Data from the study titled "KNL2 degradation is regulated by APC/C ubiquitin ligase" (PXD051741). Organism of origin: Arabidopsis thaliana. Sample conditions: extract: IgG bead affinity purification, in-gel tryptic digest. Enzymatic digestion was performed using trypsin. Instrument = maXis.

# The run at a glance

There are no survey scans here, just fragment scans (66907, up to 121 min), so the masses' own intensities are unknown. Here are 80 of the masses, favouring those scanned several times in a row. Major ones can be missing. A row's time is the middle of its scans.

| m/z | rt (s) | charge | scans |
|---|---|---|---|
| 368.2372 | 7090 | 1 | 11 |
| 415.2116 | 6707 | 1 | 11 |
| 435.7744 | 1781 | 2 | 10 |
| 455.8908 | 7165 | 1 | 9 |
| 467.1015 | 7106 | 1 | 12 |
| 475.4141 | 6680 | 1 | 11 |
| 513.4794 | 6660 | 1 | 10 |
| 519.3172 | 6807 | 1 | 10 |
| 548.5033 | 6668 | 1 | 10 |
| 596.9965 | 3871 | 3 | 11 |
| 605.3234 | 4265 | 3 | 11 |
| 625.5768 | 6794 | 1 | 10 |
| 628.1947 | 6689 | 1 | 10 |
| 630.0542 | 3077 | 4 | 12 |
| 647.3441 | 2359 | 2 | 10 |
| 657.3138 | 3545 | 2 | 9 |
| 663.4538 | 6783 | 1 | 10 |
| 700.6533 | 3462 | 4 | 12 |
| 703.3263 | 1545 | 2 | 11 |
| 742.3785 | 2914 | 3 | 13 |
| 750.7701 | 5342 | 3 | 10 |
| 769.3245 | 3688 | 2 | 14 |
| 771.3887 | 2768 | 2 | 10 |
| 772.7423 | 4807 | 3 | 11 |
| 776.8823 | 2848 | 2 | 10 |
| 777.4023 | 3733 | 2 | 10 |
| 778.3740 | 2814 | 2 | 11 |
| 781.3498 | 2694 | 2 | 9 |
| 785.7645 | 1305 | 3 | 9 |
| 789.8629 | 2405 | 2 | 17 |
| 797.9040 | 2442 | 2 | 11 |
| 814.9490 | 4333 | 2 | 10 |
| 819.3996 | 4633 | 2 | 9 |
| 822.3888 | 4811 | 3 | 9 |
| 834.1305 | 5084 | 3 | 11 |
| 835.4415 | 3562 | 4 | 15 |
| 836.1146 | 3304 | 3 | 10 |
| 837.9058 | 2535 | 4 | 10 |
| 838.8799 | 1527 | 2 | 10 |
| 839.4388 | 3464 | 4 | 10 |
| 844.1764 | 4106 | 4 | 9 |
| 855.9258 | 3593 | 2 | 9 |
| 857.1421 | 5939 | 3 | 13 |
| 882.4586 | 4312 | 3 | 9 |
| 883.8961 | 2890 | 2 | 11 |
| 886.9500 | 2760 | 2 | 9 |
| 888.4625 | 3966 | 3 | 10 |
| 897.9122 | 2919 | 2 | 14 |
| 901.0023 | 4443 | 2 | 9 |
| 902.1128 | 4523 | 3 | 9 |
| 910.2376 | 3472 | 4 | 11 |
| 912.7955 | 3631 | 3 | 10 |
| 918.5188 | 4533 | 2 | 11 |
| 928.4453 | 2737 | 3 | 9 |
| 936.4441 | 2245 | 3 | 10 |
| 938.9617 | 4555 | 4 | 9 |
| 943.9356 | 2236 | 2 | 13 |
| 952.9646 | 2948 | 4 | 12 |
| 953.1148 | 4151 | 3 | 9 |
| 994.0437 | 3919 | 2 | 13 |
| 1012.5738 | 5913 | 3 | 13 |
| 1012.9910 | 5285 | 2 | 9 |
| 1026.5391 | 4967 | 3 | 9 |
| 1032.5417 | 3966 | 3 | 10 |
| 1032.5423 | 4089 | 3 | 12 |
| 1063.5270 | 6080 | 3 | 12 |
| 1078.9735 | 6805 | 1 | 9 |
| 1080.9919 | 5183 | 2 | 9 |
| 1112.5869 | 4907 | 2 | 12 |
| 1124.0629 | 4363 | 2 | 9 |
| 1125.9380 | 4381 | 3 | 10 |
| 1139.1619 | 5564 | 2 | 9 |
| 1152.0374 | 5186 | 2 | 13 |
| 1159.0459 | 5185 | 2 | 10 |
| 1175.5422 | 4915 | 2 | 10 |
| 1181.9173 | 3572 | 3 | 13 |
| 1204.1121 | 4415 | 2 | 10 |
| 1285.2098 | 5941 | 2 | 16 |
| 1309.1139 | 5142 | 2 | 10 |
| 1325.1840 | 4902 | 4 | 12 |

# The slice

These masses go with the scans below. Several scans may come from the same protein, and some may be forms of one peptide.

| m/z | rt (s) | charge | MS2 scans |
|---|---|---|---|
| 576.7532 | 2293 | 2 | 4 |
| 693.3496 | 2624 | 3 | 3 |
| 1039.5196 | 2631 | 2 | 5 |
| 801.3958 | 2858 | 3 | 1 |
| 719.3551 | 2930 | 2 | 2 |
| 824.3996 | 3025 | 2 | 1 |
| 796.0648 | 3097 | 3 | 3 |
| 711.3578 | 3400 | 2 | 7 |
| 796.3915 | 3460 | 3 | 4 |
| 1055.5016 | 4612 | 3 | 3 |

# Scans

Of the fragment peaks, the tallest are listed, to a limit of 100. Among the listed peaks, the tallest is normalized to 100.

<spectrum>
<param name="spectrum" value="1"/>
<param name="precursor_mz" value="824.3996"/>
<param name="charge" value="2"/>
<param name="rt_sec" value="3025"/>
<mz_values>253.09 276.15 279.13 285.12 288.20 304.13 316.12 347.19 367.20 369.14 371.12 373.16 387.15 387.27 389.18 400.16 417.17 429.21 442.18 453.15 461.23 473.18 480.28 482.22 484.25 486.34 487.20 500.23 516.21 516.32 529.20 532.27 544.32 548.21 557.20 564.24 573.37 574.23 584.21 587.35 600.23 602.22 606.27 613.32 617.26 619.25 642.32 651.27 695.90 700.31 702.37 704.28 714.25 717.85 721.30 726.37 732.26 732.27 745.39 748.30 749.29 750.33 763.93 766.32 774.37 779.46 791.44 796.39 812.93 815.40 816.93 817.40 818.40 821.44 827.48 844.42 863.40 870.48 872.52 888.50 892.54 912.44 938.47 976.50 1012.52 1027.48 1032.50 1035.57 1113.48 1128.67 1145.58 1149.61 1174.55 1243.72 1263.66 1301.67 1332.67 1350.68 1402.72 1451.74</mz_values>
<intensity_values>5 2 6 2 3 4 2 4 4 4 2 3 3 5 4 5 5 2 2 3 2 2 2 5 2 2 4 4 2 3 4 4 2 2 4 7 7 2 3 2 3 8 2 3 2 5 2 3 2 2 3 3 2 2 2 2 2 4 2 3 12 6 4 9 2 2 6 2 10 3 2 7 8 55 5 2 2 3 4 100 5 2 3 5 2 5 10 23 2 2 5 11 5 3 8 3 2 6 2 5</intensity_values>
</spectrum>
Candidate: NMTGDEGATAIAEIVR 0.50; else another sequence or form 0.50
From: RAN GTPase-activating protein 1 (RANGAP1, Q9LE82), if the peptide is right
Peak identities: y3 387.27; y4 516.32; y5 587.35; precursor-H2O^2 815.40; y8 872.52; y13 1301.67; y14 1402.72

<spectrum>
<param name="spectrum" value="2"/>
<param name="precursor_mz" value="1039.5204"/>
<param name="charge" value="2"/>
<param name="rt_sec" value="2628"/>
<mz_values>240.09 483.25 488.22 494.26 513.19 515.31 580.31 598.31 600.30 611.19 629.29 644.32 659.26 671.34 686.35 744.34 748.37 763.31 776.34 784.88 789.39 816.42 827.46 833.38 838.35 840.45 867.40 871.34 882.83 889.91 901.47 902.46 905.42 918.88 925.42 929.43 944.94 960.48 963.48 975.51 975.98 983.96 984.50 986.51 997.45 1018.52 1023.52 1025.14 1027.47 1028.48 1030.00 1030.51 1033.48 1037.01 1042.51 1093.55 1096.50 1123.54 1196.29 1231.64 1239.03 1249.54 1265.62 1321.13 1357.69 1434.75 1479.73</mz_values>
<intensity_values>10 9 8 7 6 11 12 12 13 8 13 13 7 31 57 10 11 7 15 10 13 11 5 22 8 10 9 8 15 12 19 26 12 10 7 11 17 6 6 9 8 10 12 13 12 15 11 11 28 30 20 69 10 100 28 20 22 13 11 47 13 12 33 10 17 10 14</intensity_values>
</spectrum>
Candidate: IGSEGGVALAEALEHC[Carbamidomethyl]SHLK 0.90
From: RAN GTPase-activating protein 1 (RANGAP1, Q9LE82)
Peak identities: b7 600.30; y5 644.32; b8 671.34; b11 984.50; y8 1023.52; precursor-H2O^2 1030.51; b15 1434.75

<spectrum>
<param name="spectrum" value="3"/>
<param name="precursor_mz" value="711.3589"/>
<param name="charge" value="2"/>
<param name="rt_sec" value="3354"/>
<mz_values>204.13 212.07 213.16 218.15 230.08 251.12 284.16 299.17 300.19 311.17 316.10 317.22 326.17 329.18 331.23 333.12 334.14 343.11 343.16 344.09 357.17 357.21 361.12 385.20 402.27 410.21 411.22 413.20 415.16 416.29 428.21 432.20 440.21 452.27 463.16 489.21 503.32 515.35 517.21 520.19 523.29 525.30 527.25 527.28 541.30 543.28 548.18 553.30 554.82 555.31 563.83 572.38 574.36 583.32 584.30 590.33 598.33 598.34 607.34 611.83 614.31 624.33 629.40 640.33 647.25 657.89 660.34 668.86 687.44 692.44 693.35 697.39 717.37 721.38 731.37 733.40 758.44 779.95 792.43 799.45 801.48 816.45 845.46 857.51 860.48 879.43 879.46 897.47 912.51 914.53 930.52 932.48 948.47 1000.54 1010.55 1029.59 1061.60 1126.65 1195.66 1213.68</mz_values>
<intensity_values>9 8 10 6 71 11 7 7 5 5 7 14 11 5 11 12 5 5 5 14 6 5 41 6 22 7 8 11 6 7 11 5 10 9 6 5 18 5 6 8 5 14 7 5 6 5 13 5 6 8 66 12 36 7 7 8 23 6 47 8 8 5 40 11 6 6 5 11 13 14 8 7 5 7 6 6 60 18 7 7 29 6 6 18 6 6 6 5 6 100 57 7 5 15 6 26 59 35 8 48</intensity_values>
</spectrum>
Candidate: DNMFGVEGGIALAK 0.99
From: RAN GTPase-activating protein 1 (RANGAP1, Q9LE82)
Peak identities: b2-H2O 212.07; y2 218.15; b2 230.08; int GGIA 299.17; y3 331.23; a3 333.12; b3-H2O 343.11; int GVEG 343.16; b3-NH3 344.09; int EGGI 357.17; b3 361.12; y4 402.27; y5 515.35; b5-NH3 548.18; y6 572.38; y7 629.40; b6-NH3 647.25; y8 758.44; y9 857.51; y10 914.53; y11 1061.60

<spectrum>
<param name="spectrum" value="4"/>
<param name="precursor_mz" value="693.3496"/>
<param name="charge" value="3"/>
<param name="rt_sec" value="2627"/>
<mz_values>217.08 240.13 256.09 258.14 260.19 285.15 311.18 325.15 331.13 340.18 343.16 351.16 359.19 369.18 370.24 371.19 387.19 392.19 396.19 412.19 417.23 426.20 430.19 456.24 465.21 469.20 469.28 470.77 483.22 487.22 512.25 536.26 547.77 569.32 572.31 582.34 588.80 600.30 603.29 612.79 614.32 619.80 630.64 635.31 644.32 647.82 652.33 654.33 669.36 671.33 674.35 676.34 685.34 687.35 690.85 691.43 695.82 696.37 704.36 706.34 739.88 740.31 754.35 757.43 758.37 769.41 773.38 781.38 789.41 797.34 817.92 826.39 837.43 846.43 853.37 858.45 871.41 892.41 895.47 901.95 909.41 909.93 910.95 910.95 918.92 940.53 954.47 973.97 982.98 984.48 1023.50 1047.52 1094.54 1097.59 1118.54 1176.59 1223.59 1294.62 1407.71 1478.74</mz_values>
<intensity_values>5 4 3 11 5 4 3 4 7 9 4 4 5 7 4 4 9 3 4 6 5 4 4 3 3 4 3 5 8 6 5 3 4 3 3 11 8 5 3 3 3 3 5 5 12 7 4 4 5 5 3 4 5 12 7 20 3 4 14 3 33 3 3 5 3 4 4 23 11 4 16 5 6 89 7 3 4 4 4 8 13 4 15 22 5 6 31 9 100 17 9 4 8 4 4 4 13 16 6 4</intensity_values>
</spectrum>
The same neutral mass as scan 2, at another charge and at about the same time. The peaks in common include that scan's b7, b8, y5 and y8.
Candidate: IGSEGGVALAEALEHC[Carbamidomethyl]SHLK 0.99
From: RAN GTPase-activating protein 1 (RANGAP1, Q9LE82)
Peak identities: int SE 217.08; b3-H2O 240.13; b3 258.14; y2 260.19; int GSEG 331.13; int EGGV 343.16; a4 359.19; b4-H2O 369.18; b4 387.19; b5-H2O 426.20; b6-H2O 483.22; y8^2 512.25; y9^2 547.77; a7 572.31; b7 600.30; y10-H2O^2 603.29; y5 644.32; y11^2 647.82; b8 671.33; precursor-H2O^3 687.35; y12^2 704.36; y13^2 739.88; y6 781.38; y14^2 789.41; y15^2 817.92; y16-H2O^2 837.43; y16^2 846.43; y7-H2O 892.41; y17-H2O^2 901.95; b18^2 909.93; y17^2 910.95; y18^2 954.47; y19-H2O^2 973.97; y19^2 982.98; y8 1023.50; y9 1094.54; y10 1223.59; y11 1294.62; y12 1407.71; y13 1478.74

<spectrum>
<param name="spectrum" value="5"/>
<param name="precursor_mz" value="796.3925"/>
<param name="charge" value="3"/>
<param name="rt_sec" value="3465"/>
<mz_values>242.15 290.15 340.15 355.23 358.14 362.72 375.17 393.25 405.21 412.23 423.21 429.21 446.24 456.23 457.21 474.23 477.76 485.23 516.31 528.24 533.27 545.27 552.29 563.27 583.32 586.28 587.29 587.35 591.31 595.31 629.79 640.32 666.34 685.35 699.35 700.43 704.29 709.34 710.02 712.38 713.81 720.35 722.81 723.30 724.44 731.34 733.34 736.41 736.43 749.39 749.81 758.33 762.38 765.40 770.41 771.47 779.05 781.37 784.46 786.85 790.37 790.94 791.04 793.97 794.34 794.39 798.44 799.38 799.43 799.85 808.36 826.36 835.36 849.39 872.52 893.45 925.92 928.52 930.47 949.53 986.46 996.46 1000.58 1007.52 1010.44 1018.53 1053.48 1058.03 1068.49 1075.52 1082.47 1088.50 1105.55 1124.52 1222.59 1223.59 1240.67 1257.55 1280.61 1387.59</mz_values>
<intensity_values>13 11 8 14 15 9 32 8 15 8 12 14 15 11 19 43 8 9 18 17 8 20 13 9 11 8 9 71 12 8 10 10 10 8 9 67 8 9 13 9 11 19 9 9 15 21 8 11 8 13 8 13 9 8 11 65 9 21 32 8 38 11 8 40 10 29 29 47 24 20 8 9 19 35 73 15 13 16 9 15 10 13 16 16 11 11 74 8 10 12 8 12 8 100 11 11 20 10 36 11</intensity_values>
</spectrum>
Candidate: VLQFHNN[Deamidated]MTGDEGATAIAEIVR 0.45; else VLQFHN[Deamidated]NMTGDEGATAIAEIVR 0.40; else another sequence or form 0.15
The doubt is over which residue is modified.
From: RAN GTPase-activating protein 1 (RANGAP1, Q9LE82)
Peak identities (best match): y4 516.31; b10-H2O^2 563.27; y5 587.35; b11^2 629.79; y6 700.43; b13-H2O^2 713.81; b13^2 722.81; b14-NH3^2 749.81; b14^2 758.33; y7 771.47; b15-H2O^2 799.85; b16-H2O^2 835.36; y8 872.52; y10 1000.58; b9-H2O 1068.49; b12 1387.59

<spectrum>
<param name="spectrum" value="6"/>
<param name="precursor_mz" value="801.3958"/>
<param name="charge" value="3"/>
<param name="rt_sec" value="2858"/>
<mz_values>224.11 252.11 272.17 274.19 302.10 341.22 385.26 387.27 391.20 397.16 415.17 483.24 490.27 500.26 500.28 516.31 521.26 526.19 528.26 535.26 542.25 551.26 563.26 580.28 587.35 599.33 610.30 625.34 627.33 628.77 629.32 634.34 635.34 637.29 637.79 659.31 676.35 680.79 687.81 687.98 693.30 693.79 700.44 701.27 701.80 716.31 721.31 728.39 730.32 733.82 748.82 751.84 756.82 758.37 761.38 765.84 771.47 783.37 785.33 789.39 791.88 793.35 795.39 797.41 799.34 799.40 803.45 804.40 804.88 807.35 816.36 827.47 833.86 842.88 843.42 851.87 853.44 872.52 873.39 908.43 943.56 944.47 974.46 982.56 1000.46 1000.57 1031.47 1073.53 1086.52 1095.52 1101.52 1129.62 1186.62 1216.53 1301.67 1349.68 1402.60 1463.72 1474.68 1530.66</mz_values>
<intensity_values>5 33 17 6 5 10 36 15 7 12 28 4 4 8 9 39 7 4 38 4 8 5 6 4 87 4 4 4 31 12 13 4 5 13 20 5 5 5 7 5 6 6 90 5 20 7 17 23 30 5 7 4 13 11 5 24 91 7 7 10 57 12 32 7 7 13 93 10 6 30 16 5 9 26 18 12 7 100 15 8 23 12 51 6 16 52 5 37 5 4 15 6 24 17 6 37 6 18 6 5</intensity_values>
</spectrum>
Candidate: VLQFHNNM[Oxidation]TGDEGATAIAEIVR 0.99
From: RAN GTPase-activating protein 1 (RANGAP1, Q9LE82)
Peak identities: y2 274.19; int GDE 302.10; b3 341.22; y3 387.27; y4 516.31; b9-H2O^2 542.25; b9^2 551.26; y5 587.35; b5 625.34; b11-NH3^2 628.77; b11^2 637.29; b11^2 13C 637.79; b12-NH3^2 693.30; b12-NH3^2 13C 693.79; y6 700.44; b12^2 701.80; b13-H2O^2 721.31; b13^2 730.32; b14-H2O^2 756.82; b14^2 765.84; y7 771.47; precursor-H2O^3 795.39; b15-H2O^2 807.35; b15^2 816.36; b16-H2O^2 842.88; b16^2 851.87; b7 853.44; y8 872.52; b17^2 908.43; y9 943.56; y10-H2O 982.56; b8 1000.46; y10 1000.57; y20-H2O^2 1086.52; y20^2 1095.52; b9 1101.52; y11 1129.62; y13 1301.67; b12 1402.60; b14 1530.66
Probably co-isolated: HNYLVMDVEDIPR (2+), giving b2 252.11; y2 272.17; y3 385.26; b3 415.17; y4 500.28; b4 528.26; b5 627.33; y5 629.32; y6 728.39; b6 758.37; y7 843.42; b7 873.39; y8 974.46; y9 1073.53; y10 1186.62; b10 1216.53; y11 1349.68; y12 1463.72

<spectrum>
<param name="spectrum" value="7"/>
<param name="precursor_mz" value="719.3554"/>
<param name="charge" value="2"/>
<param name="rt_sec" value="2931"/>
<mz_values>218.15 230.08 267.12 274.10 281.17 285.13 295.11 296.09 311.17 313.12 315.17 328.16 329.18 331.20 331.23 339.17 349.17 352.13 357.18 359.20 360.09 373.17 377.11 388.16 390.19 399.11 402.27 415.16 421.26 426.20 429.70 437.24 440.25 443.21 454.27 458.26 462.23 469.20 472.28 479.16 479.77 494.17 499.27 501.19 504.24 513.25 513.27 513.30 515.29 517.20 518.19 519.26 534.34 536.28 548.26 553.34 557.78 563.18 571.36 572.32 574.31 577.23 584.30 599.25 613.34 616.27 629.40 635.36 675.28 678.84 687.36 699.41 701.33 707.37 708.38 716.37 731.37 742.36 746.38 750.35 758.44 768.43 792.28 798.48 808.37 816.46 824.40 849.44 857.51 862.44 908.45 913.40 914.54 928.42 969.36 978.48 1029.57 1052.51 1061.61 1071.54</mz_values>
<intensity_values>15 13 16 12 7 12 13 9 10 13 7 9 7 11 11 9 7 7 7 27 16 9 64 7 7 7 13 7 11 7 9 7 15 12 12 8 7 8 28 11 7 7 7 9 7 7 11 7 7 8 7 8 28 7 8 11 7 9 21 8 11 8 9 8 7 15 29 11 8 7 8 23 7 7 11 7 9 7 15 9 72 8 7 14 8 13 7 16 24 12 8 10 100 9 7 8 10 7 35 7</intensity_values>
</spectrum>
Relative to scan 3, the neutral mass is about 15.99 Da heavier. Shared peaks include scan 3's y2, y3, y4, y7, y8, y9, y10 and y11. Shifted by that mass: that scan's b3 to 377.11.
Candidate: DNM[Oxidation]FGVEGGIALAK 0.99
From: RAN GTPase-activating protein 1 (RANGAP1, Q9LE82)
Peak identities: y2 218.15; b2 230.08; b3-CH4SO 313.12; y3 331.23; int M[Oxidation]FG 352.13; int EGGI 357.18; b3-NH3 360.09; b3 377.11; y4 402.27; b5-H2O 563.18; b6-CH4SO 616.27; y7 629.40; precursor-CH4SO^2 687.36; y8 758.44; b7-NH3 792.28; y9 857.51; y10 914.54; y11 1061.61

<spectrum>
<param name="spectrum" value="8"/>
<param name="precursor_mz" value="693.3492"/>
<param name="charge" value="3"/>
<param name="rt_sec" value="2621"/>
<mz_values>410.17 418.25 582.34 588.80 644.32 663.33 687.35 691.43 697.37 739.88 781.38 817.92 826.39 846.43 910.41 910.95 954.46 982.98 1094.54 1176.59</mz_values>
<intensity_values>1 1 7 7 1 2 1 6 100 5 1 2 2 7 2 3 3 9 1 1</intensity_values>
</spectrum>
The same precursor as scan 4 and at about the same time. Recurring here: scan 4's y6, y9, y13^2, y15^2, y16^2, y17^2, y18^2 and y19^2.
Candidate: IGSEGGVALAEALEHC[Carbamidomethyl]SHLK 0.99
From: RAN GTPase-activating protein 1 (RANGAP1, Q9LE82)
Peak identities: y5 644.32; precursor-H2O^3 687.35; y13^2 739.88; y6 781.38; y15^2 817.92; y16^2 846.43; y7 910.41; y17^2 910.95; y18^2 954.46; y19^2 982.98; y9 1094.54

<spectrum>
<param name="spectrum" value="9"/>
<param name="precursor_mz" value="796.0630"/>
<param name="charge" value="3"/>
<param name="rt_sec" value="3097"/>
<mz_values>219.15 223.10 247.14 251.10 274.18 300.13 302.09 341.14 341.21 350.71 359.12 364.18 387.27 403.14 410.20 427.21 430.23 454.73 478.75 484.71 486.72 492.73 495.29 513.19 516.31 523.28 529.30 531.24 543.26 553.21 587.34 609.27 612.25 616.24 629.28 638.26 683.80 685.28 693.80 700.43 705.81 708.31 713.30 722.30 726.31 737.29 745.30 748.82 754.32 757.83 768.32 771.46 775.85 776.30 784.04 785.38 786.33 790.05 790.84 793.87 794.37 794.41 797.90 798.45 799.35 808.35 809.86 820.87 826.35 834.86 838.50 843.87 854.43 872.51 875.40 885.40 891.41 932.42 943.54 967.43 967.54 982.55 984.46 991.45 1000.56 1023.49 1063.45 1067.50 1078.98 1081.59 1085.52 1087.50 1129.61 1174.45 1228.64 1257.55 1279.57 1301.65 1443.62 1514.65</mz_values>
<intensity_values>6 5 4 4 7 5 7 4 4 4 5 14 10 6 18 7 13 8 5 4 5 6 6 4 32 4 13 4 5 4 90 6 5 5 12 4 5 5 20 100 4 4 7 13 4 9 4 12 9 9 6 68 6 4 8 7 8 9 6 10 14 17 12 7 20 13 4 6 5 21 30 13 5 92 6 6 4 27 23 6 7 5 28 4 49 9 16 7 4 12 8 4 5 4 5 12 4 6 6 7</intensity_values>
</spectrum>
Relative to scan 6, this peptide measures about 16.00 Da lighter. Recurring here: scan 6's y5, y6, y7, y8, y9, y10, y11 and y13. Shifted by that mass, divided by the ion's charge: scan 6's b8 to 984.46, b9^2 to 543.26, b11^2 to 629.28, b12^2 to 693.80, b13^2 to 722.30.
Candidate: VLQFHNNMTGDEGATAIAEIVR 0.99
From: RAN GTPase-activating protein 1 (RANGAP1, Q9LE82)
Peak identities: y2 274.18; int GDE 302.09; b3 341.21; y6^2 350.71; int GDEG 359.12; y3 387.27; int TGDE 403.14; b7^2 427.21; y4 516.31; b9^2 543.26; y5 587.34; b11^2 629.28; b12-NH3^2 685.28; b12^2 693.80; y6 700.43; b13-H2O^2 713.30; b13^2 722.30; b14-H2O^2 748.82; b14^2 757.83; y7 771.46; precursor-H2O^3 790.05; b15-H2O^2 799.35; b15^2 808.35; b16-H2O^2 834.86; b16^2 843.87; y8 872.51; b17-H2O^2 891.41; y9 943.54; b8-NH3 967.43; y10-H2O 982.55; b8 984.46; b19-H2O^2 991.45; y10 1000.56; b9-H2O 1067.50; y20^2 1087.50; y11 1129.61; b11 1257.55; y13 1301.65; b13 1443.62; b14 1514.65

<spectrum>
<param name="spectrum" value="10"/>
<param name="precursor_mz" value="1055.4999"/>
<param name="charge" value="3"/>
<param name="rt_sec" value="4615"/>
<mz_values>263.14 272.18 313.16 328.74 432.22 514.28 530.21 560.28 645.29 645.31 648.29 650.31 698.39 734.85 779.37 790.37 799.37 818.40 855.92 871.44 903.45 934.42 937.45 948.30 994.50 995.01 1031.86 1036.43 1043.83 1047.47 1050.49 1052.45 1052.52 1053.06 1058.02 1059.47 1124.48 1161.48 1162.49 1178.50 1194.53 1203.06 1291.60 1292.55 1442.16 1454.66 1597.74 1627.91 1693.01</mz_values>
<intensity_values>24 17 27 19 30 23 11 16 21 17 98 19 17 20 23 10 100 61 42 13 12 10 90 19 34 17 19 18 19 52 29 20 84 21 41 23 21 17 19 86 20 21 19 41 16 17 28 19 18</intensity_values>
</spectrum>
Candidate: none found

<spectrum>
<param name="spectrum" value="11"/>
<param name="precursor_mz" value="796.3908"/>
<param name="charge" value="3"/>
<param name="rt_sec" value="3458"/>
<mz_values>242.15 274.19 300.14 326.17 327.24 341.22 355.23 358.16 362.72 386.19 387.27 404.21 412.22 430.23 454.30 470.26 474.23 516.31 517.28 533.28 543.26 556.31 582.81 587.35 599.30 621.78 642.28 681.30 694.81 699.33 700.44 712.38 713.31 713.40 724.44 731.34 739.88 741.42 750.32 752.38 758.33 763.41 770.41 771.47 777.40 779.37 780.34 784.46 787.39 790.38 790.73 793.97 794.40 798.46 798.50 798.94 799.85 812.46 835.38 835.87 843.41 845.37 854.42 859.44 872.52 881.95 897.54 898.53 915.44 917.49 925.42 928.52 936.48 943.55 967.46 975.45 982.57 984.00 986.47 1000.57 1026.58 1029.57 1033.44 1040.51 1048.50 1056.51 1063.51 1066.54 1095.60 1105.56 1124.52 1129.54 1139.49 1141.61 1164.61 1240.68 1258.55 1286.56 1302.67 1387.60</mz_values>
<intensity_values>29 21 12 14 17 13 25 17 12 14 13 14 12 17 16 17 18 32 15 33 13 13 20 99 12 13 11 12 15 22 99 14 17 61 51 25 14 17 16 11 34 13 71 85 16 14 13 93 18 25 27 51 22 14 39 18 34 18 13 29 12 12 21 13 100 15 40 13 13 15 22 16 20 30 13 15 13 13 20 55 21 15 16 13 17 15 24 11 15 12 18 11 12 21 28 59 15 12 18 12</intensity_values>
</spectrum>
Relative to scan 9, this peptide measures about 0.98 Da heavier. Recurring here: scan 9's y3, y4, y5, y6, y7, y8, y9 and y10. Moved by the same mass, divided by the ion's charge: scan 9's b11 to 1258.55, b14^2 to 758.33.
Candidate: VLQFHNN[Deamidated]MTGDEGATAIAEIVR 0.65; else VLQFHN[Deamidated]NMTGDEGATAIAEIVR 0.30
The doubt is over which residue is modified.
From: RAN GTPase-activating protein 1 (RANGAP1, Q9LE82)
Peak identities (best match): y2 274.19; b3 341.22; y3 387.27; y4 516.31; y11-H2O^2 556.31; y5 587.35; y6 700.44; b14^2 758.33; y7 771.47; precursor-H2O^3 790.38; precursor-NH3^3 790.73; b15-H2O^2 799.85; b16-H2O^2 835.38; b16-NH3^2 835.87; b7 854.42; y8 872.52; y9 943.55; b8-H2O 967.46; y10-H2O 982.57; y10 1000.57; b20-H2O^2 1048.50; b11 1258.55; b12 1387.60

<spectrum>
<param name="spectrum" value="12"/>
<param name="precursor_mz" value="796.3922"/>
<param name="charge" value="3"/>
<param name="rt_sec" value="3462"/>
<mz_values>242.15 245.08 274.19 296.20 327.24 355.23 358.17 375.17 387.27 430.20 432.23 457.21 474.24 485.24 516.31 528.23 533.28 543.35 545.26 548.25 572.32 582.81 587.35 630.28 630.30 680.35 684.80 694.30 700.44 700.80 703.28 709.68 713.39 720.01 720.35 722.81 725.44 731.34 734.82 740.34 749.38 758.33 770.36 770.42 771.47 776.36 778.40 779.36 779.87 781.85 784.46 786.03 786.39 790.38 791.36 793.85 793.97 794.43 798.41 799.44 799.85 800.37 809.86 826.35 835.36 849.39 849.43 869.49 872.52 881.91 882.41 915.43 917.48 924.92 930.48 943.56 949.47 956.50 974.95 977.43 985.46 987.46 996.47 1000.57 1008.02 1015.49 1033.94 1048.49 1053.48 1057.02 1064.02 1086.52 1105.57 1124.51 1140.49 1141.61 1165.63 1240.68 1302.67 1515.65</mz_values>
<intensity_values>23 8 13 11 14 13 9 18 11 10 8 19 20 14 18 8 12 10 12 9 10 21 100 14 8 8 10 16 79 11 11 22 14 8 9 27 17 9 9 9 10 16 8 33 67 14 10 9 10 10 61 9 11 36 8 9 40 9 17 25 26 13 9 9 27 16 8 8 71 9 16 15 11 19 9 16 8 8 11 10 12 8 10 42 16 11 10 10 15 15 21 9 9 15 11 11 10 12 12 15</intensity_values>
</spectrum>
Candidate: VLQFHNN[Deamidated]MTGDEGATAIAEIVR 0.50; else VLQFHN[Deamidated]NMTGDEGATAIAEIVR 0.40
The doubt is over which residue is modified.
From: RAN GTPase-activating protein 1 (RANGAP1, Q9LE82)
Peak identities (best match): y2 274.19; y3 387.27; y4 516.31; y5 587.35; b12^2 694.30; y6 700.44; b13^2 722.81; b14^2 758.33; y7 771.47; precursor-H2O^3 790.38; b15-H2O^2 799.85; b16-H2O^2 835.36; y8 872.52; y17^2 881.91; y17^2 13C 882.41; y9 943.56; b8 985.46; y10 1000.57; b20-H2O^2 1048.49; b9 1086.52; b14 1515.65

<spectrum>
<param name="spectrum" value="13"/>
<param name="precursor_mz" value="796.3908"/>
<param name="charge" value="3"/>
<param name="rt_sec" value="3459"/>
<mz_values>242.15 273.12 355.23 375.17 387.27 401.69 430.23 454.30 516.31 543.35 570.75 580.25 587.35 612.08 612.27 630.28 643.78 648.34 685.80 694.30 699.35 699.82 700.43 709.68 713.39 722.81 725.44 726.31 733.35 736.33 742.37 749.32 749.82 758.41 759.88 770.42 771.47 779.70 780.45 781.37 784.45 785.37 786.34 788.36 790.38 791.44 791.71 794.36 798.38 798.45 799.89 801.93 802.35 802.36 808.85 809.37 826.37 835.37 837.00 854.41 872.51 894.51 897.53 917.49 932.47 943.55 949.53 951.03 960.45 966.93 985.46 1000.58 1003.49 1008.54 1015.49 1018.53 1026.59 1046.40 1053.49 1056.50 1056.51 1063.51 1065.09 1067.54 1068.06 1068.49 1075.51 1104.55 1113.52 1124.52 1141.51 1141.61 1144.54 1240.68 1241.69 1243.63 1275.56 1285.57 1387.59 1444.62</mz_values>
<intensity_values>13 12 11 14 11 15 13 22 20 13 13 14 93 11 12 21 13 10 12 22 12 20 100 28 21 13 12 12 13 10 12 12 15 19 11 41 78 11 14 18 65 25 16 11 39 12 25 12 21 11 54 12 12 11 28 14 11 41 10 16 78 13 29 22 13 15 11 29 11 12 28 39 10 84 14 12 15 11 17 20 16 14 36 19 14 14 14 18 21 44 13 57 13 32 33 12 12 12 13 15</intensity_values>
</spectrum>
Relative to scan 9, this peptide measures about 0.98 Da heavier. Shared peaks include scan 9's y3, y4, y5, y6, y7, y8, y9 and y10. Shifted by that mass, divided by the ion's charge: scan 9's b8 to 985.46, b12^2 to 694.30, b13 to 1444.62, b15^2 to 808.85.
Candidate: VLQFHNN[Deamidated]MTGDEGATAIAEIVR 0.55; else VLQFHN[Deamidated]NMTGDEGATAIAEIVR 0.35
The doubt is over which residue is modified.
From: RAN GTPase-activating protein 1 (RANGAP1, Q9LE82)
Peak identities (best match): y3 387.27; y4 516.31; y5 587.35; b12-NH3^2 685.80; b12^2 694.30; y6 700.43; b13^2 722.81; b14-H2O^2 749.32; b14-NH3^2 749.82; y7 771.47; precursor-H2O^3 790.38; b15^2 808.85; b16-H2O^2 835.37; b7 854.41; y8 872.51; y9 943.55; b8 985.46; y10 1000.58; b9-H2O 1068.49; y21^2 1144.54; b12 1387.59; b13 1444.62

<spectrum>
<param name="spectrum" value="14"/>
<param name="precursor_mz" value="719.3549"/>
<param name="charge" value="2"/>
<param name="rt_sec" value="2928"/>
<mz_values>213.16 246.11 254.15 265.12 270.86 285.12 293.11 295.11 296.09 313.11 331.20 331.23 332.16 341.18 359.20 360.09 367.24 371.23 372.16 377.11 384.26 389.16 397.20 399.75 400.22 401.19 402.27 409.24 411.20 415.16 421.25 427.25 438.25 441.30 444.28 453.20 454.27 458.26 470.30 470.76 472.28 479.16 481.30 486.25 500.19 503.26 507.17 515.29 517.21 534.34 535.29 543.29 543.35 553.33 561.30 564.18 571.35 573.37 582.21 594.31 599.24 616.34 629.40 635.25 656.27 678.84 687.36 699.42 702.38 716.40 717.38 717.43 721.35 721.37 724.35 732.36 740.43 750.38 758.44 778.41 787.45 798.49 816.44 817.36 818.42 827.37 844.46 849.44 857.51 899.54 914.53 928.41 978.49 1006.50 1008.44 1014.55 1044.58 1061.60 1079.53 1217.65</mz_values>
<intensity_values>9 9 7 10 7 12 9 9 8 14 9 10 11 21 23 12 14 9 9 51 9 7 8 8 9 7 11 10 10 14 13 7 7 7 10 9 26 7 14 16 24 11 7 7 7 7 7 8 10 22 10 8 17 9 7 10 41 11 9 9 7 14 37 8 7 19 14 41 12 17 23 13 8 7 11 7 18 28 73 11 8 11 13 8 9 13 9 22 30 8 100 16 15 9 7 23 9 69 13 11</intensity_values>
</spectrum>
The same precursor as scan 7 and at about the same time. Shared peaks include that scan's b3, y3, y4, y7, y8, y9, y10 and y11.
Candidate: DNM[Oxidation]FGVEGGIALAK 0.99
From: RAN GTPase-activating protein 1 (RANGAP1, Q9LE82)
Peak identities: b3-CH4SO 313.11; y3 331.23; b3-NH3 360.09; b3 377.11; y4 402.27; b5-NH3 564.18; y7 629.40; precursor-CH4SO^2 687.36; y8-H2O 740.43; y8 758.44; y9 857.51; y10 914.53; y11-NH3 1044.58; y11 1061.60

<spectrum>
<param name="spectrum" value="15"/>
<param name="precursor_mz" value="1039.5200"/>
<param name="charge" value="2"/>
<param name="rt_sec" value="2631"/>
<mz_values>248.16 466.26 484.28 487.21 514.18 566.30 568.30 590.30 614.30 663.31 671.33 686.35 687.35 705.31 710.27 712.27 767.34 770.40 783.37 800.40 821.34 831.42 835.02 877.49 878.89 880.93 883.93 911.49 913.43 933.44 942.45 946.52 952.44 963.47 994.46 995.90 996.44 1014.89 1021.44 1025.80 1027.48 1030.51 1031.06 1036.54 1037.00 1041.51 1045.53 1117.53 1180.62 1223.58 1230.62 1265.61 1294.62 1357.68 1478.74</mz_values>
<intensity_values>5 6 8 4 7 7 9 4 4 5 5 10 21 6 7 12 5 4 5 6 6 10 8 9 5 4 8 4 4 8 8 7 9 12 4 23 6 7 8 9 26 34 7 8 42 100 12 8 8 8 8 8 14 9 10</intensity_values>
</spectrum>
Same neutral mass as scan 4, in a different charge state and at about the same time. Recurring here: scan 4's b8, y10, y11 and y13.
Candidate: IGSEGGVALAEALEHC[Carbamidomethyl]SHLK 0.90
From: RAN GTPase-activating protein 1 (RANGAP1, Q9LE82)
Peak identities: y4 484.28; b8 671.33; precursor-H2O^2 1030.51; y10 1223.58; y11 1294.62; y13 1478.74

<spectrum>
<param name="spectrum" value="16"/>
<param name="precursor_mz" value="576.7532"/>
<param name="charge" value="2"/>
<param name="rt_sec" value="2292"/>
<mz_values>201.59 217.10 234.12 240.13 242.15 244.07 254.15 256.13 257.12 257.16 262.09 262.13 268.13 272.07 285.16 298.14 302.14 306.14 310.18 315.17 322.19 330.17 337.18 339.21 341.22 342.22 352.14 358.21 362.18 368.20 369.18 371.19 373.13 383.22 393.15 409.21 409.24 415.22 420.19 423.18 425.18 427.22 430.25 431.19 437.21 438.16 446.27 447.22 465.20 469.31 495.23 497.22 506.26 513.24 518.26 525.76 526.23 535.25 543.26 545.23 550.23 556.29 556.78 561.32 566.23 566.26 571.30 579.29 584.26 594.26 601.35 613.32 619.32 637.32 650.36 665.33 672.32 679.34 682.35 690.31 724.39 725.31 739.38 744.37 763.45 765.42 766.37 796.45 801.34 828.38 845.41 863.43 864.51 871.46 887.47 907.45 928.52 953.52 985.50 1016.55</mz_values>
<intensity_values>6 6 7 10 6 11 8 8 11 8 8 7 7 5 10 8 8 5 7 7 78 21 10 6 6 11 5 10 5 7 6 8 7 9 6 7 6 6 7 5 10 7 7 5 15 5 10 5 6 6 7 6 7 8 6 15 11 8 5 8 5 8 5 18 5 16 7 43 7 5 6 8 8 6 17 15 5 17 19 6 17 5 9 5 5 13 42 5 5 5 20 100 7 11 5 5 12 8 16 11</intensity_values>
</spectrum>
Candidate: EC[Carbamidomethyl]PSLEDFR 0.99
From: RAN GTPase-activating protein 1 (RANGAP1, Q9LE82)
Peak identities: a2 262.09; b2-H2O 272.07; y2 322.19; int SLE 330.17; y3-NH3 420.19; int PSLE 427.22; y3 437.21; y4 566.26; y5 679.34; y6 766.37; y7-H2O 845.41; y7 863.43

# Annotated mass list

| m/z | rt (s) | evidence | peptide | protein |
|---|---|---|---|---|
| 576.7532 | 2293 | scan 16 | EC[Carbamidomethyl]PSLEDFR | RANGAP1 |
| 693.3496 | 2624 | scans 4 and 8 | IGSEGGVALAEALEHC[Carbamidomethyl]SHLK | RANGAP1 |
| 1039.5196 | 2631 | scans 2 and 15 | IGSEGGVALAEALEHC[Carbamidomethyl]SHLK | RANGAP1 |
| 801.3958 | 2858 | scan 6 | VLQFHNNM[Oxidation]TGDEGATAIAEIVR | RANGAP1 |
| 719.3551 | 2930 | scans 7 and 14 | DNM[Oxidation]FGVEGGIALAK | RANGAP1 |
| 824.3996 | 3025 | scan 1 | NMTGDEGATAIAEIVR (only a guess) | RANGAP1, if the peptide is right |
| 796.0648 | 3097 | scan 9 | VLQFHNNMTGDEGATAIAEIVR | RANGAP1 |
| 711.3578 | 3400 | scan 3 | DNMFGVEGGIALAK | RANGAP1 |
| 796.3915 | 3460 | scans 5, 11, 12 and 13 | VLQFHNN[Deamidated]MTGDEGATAIAEIVR (site uncertain) | RANGAP1 |
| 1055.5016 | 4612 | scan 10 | unknown | - |

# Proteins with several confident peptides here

- Scans 2, 3, 4, 5, 6, 7, 8, 9, 11, 12, 13, 14, 15 and 16: 4 peptides of RAN GTPase-activating protein 1 (RANGAP1, Q9LE82). These scans cover residues 269-299, 305-324 and 330-343 of its 535 residues. Scan 1 may belong here too.